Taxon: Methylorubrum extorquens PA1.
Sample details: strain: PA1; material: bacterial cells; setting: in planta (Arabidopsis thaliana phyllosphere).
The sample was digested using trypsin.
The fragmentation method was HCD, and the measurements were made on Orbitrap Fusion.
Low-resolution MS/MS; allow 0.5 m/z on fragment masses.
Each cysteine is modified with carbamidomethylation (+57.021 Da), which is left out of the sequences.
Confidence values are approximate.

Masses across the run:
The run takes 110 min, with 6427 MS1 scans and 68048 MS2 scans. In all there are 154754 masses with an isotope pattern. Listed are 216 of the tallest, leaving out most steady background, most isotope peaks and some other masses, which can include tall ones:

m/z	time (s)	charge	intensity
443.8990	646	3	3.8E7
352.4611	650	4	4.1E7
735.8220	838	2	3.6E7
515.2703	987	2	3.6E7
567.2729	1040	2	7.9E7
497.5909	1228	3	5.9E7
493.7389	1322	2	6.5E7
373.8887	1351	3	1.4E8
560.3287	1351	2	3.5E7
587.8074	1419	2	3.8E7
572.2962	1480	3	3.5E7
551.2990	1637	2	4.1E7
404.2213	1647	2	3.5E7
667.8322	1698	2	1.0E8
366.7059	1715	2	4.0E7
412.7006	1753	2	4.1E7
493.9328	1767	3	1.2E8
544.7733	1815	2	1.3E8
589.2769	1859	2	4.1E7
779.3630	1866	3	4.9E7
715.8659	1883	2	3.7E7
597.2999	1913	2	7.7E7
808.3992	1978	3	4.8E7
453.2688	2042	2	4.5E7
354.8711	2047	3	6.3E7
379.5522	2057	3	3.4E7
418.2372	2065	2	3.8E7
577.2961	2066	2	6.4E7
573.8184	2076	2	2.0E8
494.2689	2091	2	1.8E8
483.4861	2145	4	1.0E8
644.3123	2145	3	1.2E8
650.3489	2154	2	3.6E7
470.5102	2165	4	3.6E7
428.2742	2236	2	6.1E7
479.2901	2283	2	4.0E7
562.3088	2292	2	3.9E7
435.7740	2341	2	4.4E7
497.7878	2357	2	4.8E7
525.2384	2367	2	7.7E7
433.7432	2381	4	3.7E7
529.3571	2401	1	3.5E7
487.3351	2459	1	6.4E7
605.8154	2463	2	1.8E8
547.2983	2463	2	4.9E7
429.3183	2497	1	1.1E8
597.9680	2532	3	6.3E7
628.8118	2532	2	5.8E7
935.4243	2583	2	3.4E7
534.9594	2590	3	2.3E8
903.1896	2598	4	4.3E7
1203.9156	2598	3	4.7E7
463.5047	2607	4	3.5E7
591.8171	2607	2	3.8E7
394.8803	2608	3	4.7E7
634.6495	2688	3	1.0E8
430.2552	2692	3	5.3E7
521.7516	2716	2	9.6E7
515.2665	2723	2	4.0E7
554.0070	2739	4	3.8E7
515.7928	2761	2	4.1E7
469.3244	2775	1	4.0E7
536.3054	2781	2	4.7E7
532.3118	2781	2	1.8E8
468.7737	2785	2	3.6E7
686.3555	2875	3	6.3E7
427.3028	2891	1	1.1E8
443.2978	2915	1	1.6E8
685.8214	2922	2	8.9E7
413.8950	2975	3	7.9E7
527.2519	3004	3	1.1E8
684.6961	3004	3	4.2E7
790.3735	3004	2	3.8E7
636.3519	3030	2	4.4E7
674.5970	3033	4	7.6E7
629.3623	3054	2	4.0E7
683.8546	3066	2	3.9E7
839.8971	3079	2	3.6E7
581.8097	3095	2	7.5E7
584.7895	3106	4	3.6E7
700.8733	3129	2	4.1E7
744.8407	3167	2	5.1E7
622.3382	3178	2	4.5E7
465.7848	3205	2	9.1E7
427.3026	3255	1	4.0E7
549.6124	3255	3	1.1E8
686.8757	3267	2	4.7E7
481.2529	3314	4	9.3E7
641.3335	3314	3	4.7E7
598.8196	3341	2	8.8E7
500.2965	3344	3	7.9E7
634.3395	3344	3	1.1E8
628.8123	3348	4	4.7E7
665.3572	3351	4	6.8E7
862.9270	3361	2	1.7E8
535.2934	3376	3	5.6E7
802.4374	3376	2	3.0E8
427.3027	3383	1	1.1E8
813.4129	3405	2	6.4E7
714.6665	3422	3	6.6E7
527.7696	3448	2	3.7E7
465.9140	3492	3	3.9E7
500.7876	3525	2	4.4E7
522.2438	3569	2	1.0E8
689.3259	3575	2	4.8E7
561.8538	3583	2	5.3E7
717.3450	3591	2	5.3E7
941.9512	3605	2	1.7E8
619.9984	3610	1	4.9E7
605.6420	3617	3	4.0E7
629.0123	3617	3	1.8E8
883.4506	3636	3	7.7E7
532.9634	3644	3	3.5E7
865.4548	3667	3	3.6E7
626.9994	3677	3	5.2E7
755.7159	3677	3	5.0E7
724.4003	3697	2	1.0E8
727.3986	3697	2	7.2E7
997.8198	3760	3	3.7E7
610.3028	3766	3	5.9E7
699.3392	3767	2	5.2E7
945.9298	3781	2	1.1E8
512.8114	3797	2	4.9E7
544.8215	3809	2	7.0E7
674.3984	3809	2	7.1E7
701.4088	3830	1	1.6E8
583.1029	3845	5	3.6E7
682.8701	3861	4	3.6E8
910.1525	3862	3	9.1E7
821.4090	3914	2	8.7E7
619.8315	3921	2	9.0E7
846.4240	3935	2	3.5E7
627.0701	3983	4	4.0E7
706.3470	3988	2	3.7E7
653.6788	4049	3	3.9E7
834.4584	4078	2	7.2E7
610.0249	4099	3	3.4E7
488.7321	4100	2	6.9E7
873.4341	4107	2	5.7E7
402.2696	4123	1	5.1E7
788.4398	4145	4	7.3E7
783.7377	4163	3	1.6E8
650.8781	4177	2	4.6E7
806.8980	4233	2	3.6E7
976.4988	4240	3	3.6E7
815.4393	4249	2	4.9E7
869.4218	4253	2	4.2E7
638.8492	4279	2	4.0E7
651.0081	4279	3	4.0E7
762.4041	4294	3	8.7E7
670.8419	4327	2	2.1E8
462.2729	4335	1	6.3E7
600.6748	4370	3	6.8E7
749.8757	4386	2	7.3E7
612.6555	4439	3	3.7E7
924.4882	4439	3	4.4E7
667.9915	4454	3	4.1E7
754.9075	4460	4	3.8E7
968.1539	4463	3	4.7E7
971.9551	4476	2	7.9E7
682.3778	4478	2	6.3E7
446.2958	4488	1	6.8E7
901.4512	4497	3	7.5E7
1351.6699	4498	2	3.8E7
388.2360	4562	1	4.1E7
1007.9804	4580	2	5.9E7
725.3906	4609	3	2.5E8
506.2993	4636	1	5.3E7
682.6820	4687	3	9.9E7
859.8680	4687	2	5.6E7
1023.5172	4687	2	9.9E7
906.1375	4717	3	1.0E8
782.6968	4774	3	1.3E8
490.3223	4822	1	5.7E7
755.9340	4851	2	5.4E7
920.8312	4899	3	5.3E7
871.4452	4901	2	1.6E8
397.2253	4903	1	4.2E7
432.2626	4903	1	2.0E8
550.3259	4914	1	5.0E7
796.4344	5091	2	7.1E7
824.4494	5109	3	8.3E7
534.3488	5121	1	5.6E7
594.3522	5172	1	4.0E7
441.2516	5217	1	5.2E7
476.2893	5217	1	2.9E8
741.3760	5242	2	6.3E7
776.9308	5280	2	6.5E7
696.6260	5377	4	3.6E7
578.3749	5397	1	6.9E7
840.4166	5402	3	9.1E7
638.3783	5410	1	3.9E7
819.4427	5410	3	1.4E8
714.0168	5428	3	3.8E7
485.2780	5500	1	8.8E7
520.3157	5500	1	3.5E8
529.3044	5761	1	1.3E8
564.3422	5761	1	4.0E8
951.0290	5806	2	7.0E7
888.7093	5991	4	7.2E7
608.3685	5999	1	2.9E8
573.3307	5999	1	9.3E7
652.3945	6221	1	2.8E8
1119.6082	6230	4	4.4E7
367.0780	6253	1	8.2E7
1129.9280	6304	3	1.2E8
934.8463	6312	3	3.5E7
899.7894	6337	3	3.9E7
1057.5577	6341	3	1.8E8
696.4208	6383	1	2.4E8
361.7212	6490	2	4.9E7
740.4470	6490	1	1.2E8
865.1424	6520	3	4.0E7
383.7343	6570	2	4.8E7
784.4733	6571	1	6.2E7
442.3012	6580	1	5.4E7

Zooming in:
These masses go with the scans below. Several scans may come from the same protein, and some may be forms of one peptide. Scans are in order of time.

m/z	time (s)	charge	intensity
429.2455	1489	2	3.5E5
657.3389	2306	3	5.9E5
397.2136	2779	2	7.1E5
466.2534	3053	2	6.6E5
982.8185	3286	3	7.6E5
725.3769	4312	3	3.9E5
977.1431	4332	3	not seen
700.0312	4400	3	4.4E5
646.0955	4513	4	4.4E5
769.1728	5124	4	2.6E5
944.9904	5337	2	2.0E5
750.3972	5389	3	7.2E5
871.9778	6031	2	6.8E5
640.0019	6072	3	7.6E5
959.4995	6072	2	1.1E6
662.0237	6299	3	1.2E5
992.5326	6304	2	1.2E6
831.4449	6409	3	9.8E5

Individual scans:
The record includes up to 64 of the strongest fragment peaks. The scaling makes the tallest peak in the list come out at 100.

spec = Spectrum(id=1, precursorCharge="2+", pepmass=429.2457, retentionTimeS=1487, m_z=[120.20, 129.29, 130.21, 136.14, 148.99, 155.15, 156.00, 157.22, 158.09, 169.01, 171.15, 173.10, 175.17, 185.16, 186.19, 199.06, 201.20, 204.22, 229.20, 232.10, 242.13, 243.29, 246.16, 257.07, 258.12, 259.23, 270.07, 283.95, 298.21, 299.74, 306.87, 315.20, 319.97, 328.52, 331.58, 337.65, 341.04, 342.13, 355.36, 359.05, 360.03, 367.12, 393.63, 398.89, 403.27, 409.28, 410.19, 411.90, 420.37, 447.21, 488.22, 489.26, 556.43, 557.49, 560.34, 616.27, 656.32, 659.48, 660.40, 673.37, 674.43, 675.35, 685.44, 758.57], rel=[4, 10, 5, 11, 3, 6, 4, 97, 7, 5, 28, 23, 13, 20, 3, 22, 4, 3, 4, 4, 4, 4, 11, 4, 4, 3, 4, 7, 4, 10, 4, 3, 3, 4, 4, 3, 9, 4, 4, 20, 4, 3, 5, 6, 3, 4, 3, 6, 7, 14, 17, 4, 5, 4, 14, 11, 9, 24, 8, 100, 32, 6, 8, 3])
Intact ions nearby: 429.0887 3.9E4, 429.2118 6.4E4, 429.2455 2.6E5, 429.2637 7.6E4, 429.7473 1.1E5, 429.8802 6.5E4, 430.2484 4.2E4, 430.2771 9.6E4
Ions assigned:
175.17: y1
246.16: y2
359.05: y3
488.22: y4
616.27: y5
673.37: y6
185.16: b2
242.13: b3
229.20: y2-NH3
656.32: y6-NH3
157.22: a2
360.03: y3 isotope
489.26: y4 isotope
674.43: y6 isotope
Assignment: AIGQELAR
P(correct): 0.99

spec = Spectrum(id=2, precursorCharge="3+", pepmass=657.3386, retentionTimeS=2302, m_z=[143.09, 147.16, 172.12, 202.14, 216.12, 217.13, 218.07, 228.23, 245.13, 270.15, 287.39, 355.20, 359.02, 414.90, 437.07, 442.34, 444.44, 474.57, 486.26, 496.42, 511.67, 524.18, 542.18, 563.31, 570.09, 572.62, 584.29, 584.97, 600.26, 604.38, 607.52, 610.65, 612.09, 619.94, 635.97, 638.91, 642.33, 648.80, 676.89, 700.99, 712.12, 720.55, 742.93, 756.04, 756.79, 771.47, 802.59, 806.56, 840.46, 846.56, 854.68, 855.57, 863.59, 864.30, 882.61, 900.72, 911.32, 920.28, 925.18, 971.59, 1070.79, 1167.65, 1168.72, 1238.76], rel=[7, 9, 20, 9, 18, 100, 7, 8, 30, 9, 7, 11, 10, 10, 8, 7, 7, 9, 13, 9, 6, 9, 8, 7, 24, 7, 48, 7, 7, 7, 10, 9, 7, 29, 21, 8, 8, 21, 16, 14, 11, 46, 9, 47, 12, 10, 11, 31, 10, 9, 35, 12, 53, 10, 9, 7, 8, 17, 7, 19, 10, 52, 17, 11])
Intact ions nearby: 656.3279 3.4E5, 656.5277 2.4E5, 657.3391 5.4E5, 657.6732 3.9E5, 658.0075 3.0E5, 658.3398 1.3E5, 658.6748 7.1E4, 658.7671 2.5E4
Ions assigned:
147.16: y1
486.26: y4
642.33: y5
771.47: y6
971.59: y8
1167.65: y10
584.29: y10++
1238.76: y11
619.94: y11++
676.89: y12++
720.55: y13++
756.04: y14++
806.56: y15++
863.59: y16++
920.28: y17++
245.13: b2
359.02: b3
742.93: b14++
854.68: y16-H2O++
217.13: a2
1070.79: y9 or b11
1168.72: y10 isotope
Assignment: MLNTASNAPVAEERPLEK
P(correct): 0.99

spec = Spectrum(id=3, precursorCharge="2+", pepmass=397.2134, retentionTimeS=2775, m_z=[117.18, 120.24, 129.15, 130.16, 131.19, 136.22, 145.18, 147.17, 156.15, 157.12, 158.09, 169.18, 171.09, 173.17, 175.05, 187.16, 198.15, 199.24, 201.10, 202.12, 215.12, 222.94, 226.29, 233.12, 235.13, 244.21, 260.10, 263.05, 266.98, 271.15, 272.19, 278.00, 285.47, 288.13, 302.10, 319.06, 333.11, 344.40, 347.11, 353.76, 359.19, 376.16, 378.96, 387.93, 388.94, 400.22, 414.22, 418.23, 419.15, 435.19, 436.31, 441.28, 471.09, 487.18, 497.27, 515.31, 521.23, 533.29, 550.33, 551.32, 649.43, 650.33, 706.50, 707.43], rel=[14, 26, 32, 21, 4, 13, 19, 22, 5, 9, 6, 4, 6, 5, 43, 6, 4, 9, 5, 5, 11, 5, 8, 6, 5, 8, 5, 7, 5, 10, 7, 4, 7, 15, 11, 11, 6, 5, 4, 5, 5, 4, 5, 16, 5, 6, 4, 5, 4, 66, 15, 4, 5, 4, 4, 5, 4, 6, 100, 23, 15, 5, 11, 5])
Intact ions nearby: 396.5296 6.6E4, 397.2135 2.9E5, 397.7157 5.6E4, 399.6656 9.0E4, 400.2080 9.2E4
Ions assigned:
175.05: y1
288.13: y2
435.19: y3
550.33: y4
649.43: y5
706.50: y6
145.18: b2
244.21: b3
359.19: b4
157.12: y1-H2O
271.15: y2-NH3
533.29: y4-NH3
226.29: b3-H2O
117.18: a2
120.24: imm(F)
436.31: y3 isotope
551.32: y4 isotope
650.33: y5 isotope
707.43: y6 isotope
Assignment: SGVDFLR
P(correct): 0.99

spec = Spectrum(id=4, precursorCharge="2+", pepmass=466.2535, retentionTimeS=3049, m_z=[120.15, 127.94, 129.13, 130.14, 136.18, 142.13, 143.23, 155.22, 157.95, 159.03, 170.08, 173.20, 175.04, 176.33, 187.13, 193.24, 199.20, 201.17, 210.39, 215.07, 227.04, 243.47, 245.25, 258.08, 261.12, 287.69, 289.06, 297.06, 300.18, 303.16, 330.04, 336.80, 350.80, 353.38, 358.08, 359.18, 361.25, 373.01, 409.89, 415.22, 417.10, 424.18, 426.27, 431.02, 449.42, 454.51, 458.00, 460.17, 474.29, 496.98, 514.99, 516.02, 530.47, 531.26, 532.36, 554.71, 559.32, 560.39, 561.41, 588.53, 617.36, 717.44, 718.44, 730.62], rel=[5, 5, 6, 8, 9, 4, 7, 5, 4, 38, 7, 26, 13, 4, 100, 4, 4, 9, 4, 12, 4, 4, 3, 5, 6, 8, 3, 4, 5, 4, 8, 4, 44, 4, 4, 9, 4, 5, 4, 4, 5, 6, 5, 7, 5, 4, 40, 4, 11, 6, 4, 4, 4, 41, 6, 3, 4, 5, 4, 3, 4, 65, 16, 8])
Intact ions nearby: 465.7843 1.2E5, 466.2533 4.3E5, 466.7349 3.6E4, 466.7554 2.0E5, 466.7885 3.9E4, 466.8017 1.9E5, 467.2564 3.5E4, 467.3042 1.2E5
Ions assigned:
175.04: y1
417.10: y3
474.29: y4
531.26: y5
717.44: y6
359.18: y6++
215.07: b2
187.13: a2
159.03: imm(W)
532.36: y5 isotope
718.44: y6 isotope
Assignment: TLWGGIER
P(correct): 0.98

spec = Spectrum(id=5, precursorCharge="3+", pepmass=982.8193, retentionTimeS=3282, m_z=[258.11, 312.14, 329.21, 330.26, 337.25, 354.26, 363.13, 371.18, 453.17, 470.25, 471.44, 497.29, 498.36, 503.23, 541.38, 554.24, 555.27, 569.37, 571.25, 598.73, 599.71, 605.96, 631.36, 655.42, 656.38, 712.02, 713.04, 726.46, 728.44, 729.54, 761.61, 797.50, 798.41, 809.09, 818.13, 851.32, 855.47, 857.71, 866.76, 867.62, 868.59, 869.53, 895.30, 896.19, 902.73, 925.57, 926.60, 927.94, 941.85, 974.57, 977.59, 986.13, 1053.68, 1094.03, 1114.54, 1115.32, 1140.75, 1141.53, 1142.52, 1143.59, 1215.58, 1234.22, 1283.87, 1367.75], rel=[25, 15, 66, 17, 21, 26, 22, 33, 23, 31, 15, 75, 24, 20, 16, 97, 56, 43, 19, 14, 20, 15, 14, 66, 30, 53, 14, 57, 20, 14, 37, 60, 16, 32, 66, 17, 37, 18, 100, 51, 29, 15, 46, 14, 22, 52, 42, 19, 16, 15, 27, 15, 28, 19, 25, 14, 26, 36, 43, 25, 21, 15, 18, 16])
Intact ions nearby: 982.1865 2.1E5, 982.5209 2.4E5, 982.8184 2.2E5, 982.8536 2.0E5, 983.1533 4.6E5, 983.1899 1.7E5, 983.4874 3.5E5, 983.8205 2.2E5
Ions assigned:
329.21: y3
497.29: y5
554.24: y6
655.42: y7
726.46: y8
797.50: y9
925.57: y11
1053.68: y13
1140.75: y14
866.76: y21++
895.30: y22++
258.11: b2
371.18: b3
470.25: b4
569.37: b5
1215.58: b11
857.71: y21-H2O++
354.26: b3-NH3
1141.53: b10-NH3
541.38: a5
809.09: b16-H2O++ or y20-H2O++
818.13: y20++ or b16++
498.36: y5 isotope
656.38: y7 isotope
798.41: y9 isotope
Assignment: QELVVCTEQAGPPPAGTASGAGAAATGPAPGR
P(correct): 0.99

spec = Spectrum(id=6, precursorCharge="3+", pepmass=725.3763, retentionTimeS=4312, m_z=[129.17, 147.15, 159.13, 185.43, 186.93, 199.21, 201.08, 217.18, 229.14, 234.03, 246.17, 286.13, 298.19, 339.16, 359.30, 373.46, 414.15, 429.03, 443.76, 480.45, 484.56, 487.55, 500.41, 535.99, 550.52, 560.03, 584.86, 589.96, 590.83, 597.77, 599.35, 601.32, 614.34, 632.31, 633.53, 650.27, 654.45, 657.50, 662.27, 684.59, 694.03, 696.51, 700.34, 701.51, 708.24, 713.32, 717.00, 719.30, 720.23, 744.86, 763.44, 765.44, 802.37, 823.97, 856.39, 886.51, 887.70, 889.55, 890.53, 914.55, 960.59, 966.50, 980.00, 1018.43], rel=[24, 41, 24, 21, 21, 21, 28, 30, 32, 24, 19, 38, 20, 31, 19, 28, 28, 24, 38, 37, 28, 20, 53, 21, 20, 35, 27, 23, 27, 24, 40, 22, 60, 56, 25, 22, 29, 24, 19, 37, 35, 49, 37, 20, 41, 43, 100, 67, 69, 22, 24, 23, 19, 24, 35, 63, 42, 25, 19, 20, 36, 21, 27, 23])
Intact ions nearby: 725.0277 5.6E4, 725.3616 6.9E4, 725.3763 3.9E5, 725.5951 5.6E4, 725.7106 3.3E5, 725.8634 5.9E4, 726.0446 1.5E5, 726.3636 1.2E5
Ions assigned:
147.15: y1
234.03: y2
632.31: y6
719.30: y7
889.55: y9
960.59: y10
560.03: y12++
286.13: b2
201.08: b3++
601.32: b5
700.34: b6
886.51: b8
443.76: b8++
500.41: b9++
914.55: b19++
701.51: b6 isotope
Assignment: ERDLSVADLGSAAGISPGMISK
P(correct): 0.99

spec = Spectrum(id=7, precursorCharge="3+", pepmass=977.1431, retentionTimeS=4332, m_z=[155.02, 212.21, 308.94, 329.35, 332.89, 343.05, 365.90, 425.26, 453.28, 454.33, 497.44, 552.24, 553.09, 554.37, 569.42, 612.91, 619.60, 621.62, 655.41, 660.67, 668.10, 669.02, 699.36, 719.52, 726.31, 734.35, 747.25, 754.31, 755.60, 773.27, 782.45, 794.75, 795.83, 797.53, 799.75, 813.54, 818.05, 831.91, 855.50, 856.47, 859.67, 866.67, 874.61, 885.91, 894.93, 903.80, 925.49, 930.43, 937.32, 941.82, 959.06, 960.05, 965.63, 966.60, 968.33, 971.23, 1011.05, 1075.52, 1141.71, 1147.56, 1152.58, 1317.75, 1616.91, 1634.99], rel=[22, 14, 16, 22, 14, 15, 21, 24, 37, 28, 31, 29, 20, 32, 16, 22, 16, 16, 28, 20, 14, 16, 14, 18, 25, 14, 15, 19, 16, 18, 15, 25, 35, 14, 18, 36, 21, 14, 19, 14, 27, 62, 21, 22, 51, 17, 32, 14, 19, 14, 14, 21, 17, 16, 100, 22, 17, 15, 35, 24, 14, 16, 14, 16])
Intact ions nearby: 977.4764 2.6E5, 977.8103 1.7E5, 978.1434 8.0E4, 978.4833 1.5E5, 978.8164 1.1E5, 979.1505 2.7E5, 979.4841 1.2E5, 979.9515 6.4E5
Against scan 5, this peptide measures about 17.03 Da lighter. Shared peaks include scan 5's y5, y6, y7, y8, y9, y11, y21++ and y22++. Moved by the same mass: scan 5's b4 to 453.28, b5 to 552.24.
Ions assigned:
329.35: y3
497.44: y5
554.37: y6
655.41: y7
726.31: y8
797.53: y9
925.49: y11
1634.99: y20
818.05: y20++
866.67: y21++
894.93: y22++
453.28: b4
552.24: b5
813.54: b7
1141.71: b10
425.26: a4
971.23: precursor-H2O+++
Assignment: [-17.0265]-QELVVCTEQAGPPPAGTASGAGAAATGPAPGR
P(correct): 0.90

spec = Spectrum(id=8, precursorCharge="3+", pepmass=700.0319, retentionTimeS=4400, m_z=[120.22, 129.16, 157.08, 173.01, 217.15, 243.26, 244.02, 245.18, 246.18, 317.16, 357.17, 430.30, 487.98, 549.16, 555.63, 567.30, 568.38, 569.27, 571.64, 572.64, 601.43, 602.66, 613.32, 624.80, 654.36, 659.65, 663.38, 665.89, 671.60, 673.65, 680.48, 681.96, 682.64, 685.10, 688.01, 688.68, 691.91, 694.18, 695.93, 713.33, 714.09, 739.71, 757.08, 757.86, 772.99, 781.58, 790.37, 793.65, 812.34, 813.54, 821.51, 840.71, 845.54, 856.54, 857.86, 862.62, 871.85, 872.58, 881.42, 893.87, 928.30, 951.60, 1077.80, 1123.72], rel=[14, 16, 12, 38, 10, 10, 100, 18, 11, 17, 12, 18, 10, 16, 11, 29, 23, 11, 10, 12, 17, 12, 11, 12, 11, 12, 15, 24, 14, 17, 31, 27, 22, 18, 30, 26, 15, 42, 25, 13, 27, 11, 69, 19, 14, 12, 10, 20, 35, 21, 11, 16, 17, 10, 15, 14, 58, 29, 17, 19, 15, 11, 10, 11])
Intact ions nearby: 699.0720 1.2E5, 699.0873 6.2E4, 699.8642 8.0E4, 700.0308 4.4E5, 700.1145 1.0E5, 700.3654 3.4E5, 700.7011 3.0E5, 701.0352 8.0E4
Ions assigned:
317.16: y3
430.30: y4
567.30: y5
680.48: y6
793.65: y7
713.33: y13++
757.08: y14++
871.85: y16++
928.30: y17++
173.01: b2
244.02: b3
357.17: b4
157.08: y1-H2O
694.18: precursor-H2O+++
Assignment: DGAITQSTSDTEVILHLAAR
P(correct): 0.99

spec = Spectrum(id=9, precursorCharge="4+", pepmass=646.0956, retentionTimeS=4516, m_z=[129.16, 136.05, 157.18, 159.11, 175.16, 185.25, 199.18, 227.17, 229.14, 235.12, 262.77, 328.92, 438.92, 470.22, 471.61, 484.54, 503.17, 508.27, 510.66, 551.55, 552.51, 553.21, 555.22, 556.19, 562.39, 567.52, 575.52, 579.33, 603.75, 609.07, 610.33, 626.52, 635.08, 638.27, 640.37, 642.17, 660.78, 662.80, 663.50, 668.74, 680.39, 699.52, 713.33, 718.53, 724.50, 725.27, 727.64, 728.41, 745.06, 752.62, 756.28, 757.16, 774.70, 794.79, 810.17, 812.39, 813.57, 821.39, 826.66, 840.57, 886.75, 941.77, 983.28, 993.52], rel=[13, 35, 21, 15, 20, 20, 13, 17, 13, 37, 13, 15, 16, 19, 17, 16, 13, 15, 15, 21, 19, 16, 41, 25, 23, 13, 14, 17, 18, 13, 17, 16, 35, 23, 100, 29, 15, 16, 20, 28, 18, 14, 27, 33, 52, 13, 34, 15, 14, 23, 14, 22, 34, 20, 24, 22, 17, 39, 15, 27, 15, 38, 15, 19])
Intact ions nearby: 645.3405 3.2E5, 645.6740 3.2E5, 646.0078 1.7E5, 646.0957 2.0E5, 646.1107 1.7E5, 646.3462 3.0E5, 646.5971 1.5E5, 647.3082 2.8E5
Relative to scan 8, this peptide measures about 483.28 Da heavier. The peaks in common include that scan's y5, y6 and y14++. Moved by the same mass: scan 8's b3 to 727.64 (b7 here), b4 to 840.57 (b8 here).
Ions assigned:
175.16: y1
567.52: y5
680.39: y6
757.16: y14++
821.39: y15++
484.54: b4
328.92: b6++
727.64: b7
840.57: b8
941.77: b9
471.61: b9++
718.53: b20+++
157.18: y1-H2O
Assignment: DLVRDGAITQSTSDTEVILHLAAR
P(correct): 0.99

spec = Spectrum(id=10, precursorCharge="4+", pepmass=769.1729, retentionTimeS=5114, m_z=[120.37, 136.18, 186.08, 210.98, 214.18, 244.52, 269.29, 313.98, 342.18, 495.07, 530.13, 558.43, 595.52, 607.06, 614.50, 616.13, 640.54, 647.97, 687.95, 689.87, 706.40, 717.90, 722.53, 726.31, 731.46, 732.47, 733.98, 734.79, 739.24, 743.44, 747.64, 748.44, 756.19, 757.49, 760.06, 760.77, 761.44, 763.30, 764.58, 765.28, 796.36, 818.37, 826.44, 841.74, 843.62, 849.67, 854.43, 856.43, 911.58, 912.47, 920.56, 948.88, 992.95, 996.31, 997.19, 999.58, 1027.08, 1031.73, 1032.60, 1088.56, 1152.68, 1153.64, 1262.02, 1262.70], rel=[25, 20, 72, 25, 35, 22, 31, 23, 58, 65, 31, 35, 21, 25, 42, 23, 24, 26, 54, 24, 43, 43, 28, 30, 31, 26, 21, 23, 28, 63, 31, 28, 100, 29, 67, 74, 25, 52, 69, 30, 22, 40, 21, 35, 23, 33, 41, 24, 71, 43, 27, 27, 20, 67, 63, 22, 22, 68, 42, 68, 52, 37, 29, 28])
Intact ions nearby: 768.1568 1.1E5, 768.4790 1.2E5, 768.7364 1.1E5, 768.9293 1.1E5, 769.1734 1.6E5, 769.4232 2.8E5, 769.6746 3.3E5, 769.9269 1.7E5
Ions assigned:
818.37: y15++
854.43: y16++
996.31: y20++
1031.73: y21++
1088.56: y22++
1152.68: y23++
1262.02: y25++
841.74: y25+++
911.58: y27+++
214.18: b2
342.18: b3
186.08: a2
Assignment: NVQPLFAELAGGGLAVAHNGNLTNALSIRR
P(correct): 0.90

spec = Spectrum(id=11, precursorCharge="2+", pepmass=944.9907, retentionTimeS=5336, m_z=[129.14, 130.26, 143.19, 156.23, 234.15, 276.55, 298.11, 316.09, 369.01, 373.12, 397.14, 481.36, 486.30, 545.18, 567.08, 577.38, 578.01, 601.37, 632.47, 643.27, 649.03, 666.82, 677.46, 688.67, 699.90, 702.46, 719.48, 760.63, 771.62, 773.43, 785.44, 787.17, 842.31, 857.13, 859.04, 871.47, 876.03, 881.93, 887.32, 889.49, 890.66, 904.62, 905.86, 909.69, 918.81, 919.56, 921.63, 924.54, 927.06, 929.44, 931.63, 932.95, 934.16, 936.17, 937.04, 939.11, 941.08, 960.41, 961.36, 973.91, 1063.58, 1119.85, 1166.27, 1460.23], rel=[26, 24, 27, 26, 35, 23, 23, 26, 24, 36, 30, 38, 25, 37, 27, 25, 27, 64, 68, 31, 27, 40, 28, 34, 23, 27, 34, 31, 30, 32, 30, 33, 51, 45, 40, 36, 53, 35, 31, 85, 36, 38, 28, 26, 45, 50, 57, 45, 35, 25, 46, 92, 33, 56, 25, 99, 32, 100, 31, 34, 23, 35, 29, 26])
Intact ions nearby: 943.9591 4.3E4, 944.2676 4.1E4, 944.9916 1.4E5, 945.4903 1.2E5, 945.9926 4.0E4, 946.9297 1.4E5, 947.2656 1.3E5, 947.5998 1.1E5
Relative to scan 6, this peptide measures about 285.14 Da lighter. The peaks in common include scan 6's y2, y6, y7, y9 and y10. Moved by the same mass: that scan's b5 to 316.09 (b3 here), b8 to 601.37 (b6 here).
Ions assigned:
234.15: y2
632.47: y6
719.48: y7
889.49: y9
960.41: y10
316.09: b3
486.30: b5
601.37: b6
771.62: b8
929.44: b10
129.14: y1-H2O
298.11: b3-H2O
702.46: y15++ or y7-NH3
936.17: precursor-H2O++
890.66: y9 isotope
961.36: y10 isotope
Assignment: DLSVADLGSAAGISPGMISK
P(correct): 0.99

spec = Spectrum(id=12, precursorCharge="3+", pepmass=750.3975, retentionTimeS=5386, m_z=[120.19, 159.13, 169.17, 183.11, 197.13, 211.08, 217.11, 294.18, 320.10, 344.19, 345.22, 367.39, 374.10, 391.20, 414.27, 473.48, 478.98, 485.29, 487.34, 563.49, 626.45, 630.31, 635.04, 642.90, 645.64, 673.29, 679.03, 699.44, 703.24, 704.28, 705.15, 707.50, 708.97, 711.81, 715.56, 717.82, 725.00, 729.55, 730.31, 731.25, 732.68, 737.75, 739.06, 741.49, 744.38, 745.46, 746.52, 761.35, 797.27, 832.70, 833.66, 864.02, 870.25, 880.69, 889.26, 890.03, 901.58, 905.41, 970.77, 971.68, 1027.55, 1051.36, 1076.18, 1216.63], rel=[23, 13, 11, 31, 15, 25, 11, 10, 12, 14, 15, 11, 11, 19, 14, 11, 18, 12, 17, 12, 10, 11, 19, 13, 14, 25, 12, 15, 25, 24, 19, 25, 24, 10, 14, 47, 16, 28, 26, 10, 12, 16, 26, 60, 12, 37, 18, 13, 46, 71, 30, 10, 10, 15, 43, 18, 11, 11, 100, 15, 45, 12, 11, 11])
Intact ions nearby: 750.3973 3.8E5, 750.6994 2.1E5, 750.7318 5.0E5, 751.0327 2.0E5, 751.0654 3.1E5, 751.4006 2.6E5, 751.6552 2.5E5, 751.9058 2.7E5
Ions assigned:
294.18: y2
391.20: y3
797.27: y14++
832.70: y15++
889.26: y16++
970.77: y17++
717.82: y19+++
197.13: b2
169.17: a2
120.19: imm(F)
159.13: imm(W)
Assignment: VPLYLAWAGVGRPEDYAPFK
P(correct): 0.90

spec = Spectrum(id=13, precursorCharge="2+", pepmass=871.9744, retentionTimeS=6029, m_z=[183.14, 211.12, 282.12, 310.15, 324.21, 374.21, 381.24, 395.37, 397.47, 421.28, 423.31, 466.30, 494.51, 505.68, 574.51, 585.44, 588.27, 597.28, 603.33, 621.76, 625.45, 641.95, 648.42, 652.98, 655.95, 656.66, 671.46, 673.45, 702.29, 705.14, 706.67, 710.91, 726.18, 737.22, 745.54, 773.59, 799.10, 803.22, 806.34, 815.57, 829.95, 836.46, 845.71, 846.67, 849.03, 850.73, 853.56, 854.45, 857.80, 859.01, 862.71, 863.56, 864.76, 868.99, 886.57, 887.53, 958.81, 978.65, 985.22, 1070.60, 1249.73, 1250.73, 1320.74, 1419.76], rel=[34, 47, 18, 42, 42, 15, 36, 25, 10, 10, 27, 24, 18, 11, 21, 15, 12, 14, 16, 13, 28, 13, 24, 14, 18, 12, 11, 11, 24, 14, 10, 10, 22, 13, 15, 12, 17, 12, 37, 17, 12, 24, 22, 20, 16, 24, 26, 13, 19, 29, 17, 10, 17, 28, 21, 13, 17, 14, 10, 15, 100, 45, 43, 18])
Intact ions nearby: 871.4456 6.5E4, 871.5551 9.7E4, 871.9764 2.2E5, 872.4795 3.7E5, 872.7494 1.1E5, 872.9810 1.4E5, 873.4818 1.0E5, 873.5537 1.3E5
Ions assigned:
745.54: y6
1249.73: y10
625.45: y10++
1320.74: y11
1419.76: y12
815.57: y14++
211.12: b2
324.21: b3
423.31: b4
183.14: a2
395.37: a4
466.30: a5
1250.73: y10 isotope
Assignment: LPIVAPEYDWASLIR
P(correct): 0.90

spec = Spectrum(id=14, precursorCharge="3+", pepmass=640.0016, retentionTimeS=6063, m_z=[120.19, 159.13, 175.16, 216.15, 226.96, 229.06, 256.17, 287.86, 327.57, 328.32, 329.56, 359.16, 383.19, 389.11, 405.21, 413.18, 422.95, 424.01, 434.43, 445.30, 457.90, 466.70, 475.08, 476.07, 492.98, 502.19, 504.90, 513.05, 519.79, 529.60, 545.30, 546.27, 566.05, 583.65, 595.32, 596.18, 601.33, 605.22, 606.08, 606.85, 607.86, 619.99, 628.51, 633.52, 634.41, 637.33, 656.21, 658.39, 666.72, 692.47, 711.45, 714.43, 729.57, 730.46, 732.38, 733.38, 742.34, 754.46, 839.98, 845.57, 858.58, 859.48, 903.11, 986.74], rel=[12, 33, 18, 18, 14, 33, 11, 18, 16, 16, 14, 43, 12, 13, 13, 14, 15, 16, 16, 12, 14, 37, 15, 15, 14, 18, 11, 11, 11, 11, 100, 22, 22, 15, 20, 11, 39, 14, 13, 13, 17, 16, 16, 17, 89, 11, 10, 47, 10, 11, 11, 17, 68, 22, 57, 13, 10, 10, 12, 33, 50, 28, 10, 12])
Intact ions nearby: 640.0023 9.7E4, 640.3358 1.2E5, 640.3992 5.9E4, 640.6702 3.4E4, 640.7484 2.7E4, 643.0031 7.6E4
Ions assigned:
175.16: y1
359.16: y3
545.30: y4
658.39: y5
729.57: y6
858.58: y7
986.74: y8
229.06: b2
732.38: b7
466.70: b9++
595.32: b11++
711.45: y6-H2O
714.43: b7-H2O
457.90: b9-H2O++
845.57: y15++ or b8
634.41: precursor-H2O+++
120.19: imm(F)
159.13: imm(W)
546.27: y4 isotope
730.46: y6 isotope
733.38: b7 isotope
859.48: y7 isotope
Assignment: MPAFEGVLSQEALWAIR
P(correct): 0.99

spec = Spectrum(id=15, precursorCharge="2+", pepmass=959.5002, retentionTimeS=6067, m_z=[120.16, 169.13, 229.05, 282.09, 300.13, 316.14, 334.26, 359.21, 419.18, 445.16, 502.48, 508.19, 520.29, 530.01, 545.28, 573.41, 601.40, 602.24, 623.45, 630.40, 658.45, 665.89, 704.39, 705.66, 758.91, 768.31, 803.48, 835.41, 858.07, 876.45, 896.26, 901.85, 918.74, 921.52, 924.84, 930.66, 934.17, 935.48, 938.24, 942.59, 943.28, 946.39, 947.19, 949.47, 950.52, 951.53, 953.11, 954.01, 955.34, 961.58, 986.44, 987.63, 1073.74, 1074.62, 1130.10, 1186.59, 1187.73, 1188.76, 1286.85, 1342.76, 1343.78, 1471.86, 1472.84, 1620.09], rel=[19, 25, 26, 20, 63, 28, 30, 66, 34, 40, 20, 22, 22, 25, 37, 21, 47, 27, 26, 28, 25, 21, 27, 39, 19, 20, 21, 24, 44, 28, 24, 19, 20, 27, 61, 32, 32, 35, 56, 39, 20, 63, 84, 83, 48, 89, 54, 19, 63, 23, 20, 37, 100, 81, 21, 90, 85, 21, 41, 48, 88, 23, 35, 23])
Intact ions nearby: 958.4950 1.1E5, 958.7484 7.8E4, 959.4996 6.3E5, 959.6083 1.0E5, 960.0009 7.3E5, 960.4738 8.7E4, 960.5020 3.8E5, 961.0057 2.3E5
The same neutral mass as scan 14, in a different charge state and at about the same time. Recurring here: scan 14's b2, y3, y4, y5 and y8.
Ions assigned:
359.21: y3
545.28: y4
658.45: y5
986.44: y8
1073.74: y9
1186.59: y10
1342.76: y12
1471.86: y13
229.05: b2
300.13: b3
282.09: b3-H2O
419.18: a4
704.39: a7
120.16: imm(F)
1074.62: y9 isotope
1187.73: y10 isotope
Assignment: MPAFEGVLSQEALWAIR
P(correct): 0.99

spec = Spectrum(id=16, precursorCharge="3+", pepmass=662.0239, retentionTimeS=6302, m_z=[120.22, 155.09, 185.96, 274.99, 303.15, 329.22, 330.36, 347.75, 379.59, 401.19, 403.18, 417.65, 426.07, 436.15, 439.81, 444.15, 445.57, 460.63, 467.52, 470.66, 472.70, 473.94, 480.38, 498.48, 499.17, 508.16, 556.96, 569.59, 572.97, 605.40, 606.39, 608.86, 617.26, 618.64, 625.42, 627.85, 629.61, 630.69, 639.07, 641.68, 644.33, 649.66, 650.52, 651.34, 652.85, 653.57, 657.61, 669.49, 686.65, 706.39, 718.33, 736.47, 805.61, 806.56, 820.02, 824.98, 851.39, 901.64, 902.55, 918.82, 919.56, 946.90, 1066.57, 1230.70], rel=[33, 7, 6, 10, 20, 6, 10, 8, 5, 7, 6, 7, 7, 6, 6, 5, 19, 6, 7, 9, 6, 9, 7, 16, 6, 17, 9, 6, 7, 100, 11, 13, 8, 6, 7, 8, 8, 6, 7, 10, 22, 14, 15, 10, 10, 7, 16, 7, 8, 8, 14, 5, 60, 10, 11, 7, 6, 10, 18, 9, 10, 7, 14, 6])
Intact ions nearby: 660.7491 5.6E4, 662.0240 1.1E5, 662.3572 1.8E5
Ions assigned:
508.16: y4
605.40: y5
303.15: y5++
805.61: y7
918.82: y8
919.56: b9
1066.57: b10
718.33: y6 or b7-NH3
901.64: y8-NH3 or b9-H2O
120.22: imm(F)
606.39: y5 isotope
806.56: y7 isotope
Assignment: QYIGADSLAFLSIPGLYR
P(correct): 0.90

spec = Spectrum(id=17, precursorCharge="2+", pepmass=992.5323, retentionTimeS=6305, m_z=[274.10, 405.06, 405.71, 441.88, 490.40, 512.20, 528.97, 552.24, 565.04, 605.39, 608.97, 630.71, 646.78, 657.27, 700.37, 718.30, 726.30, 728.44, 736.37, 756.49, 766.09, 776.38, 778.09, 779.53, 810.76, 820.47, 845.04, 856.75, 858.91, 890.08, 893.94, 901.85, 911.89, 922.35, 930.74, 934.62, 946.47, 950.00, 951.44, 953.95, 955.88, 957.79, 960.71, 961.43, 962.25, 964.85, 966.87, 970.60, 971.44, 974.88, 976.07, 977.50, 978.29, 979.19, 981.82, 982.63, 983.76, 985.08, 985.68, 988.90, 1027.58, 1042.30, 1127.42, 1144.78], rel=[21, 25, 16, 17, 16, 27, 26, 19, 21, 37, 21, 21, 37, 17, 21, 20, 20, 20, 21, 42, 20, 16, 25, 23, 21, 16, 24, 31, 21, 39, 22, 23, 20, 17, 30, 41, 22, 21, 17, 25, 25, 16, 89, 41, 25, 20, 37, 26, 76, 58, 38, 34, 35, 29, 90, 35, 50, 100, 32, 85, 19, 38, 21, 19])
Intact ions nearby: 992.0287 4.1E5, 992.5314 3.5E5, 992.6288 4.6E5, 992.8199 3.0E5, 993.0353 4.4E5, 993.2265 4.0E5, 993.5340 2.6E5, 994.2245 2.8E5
Ions assigned:
605.39: y5
405.06: b3
700.37: y6-H2O
274.10: b2-H2O
820.47: a8
718.30: b7-NH3 or y6
983.76: precursor-H2O++
Assignment: QYIGADSLAFLSIPGLYR
P(correct): 0.60
Close rivals: anything else 0.40

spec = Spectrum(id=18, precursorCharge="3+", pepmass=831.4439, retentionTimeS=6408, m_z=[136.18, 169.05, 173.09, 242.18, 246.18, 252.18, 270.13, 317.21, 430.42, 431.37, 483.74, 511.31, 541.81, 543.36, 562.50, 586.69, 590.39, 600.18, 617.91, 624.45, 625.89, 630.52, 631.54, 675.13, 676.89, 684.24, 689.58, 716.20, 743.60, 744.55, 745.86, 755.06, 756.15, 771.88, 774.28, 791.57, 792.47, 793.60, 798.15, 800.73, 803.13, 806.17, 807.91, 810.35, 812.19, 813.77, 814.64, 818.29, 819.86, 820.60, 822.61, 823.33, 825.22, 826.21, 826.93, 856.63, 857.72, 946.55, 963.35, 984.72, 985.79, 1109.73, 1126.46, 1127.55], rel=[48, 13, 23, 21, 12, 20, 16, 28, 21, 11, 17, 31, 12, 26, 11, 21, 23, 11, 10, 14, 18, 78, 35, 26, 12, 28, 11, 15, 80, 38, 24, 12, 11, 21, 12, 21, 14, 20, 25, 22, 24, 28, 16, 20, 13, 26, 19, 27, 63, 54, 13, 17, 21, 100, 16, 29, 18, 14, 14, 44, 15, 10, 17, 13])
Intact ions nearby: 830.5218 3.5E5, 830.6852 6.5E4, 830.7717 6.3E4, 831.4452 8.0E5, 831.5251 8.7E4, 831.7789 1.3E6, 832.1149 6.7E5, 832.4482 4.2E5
Ions assigned:
246.18: y2
317.21: y3
430.42: y4
543.36: y5
630.52: y6
743.60: y7
856.63: y8
984.72: y9
600.18: y11++
684.24: y13++
755.06: b13++
689.58: b12-H2O++
136.18: imm(Y)
631.54: y6 isotope
744.55: y7 isotope
857.72: y8 isotope
985.79: y9 isotope
Assignment: TVQDNQNYYPATLQLLSLIAAR
P(correct): 0.99

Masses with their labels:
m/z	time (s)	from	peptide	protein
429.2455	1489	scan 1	AIGQELAR	purF
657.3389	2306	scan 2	MLNTASNAPVAEERPLEK	Helix-turn-helix transcriptional regulator (A0A1S1P423)
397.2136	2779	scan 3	SGVDFLR	cellulase (A0A2N9AVD0)
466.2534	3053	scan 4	TLWGGIER	cellulase (A0A2N9AVD0)
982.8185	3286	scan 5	QELVVCTEQAGPPPAGTASGAGAAATGPAPGR	Uncharacterized protein (A0AAX3WLJ1)
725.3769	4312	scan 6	ERDLSVADLGSAAGISPGMISK	Helix-turn-helix transcriptional regulator (A0A1S1P423)
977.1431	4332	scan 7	[-17.0265]-QELVVCTEQAGPPPAGTASGAGAAATGPAPGR	Uncharacterized protein (A0AAX3WLJ1)
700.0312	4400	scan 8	DGAITQSTSDTEVILHLAAR	purF
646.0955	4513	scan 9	DLVRDGAITQSTSDTEVILHLAAR	purF
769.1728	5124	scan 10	NVQPLFAELAGGGLAVAHNGNLTNALSIRR	purF
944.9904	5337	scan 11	DLSVADLGSAAGISPGMISK	Helix-turn-helix transcriptional regulator (A0A1S1P423)
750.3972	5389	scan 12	VPLYLAWAGVGRPEDYAPFK	cellulase (A0A2N9AVD0)
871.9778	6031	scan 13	LPIVAPEYDWASLIR	cellulase (A0A2N9AVD0)
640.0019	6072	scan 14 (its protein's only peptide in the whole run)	MPAFEGVLSQEALWAIR	Cytochrome c-550 PedF (A0A1S1P1L9) (rests on one peptide)
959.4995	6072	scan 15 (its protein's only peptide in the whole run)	MPAFEGVLSQEALWAIR	Cytochrome c-550 PedF (A0A1S1P1L9) (rests on one peptide)
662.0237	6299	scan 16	QYIGADSLAFLSIPGLYR	purF
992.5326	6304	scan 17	QYIGADSLAFLSIPGLYR (uncertain)	purF, if the peptide is right
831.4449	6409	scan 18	TVQDNQNYYPATLQLLSLIAAR	cellulase (A0A2N9AVD0)

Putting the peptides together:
- Scans 1, 8, 9, 10 and 16: 5 peptides of Amidophosphoribosyltransferase (purF, A0A1S1P706, Methylorubrum extorquens). These scans cover residues 107-160, 284-291 and 429-446 of its 491 residues. Scan 17 may belong here too.
- Scans 2, 6 and 11: 3 peptides of Helix-turn-helix transcriptional regulator (BK022_19840, A0A1S1P423, Methylorubrum extorquens). These scans cover residues 1-18 and 30-51 of its 201 residues.
- Scans 3, 4, 12, 13 and 18: 5 peptides of cellulase (TK0001_4697, A0A2N9AVD0, Methylorubrum extorquens). These scans cover residues 272-293, 330-357 and 401-422 of its 431 residues.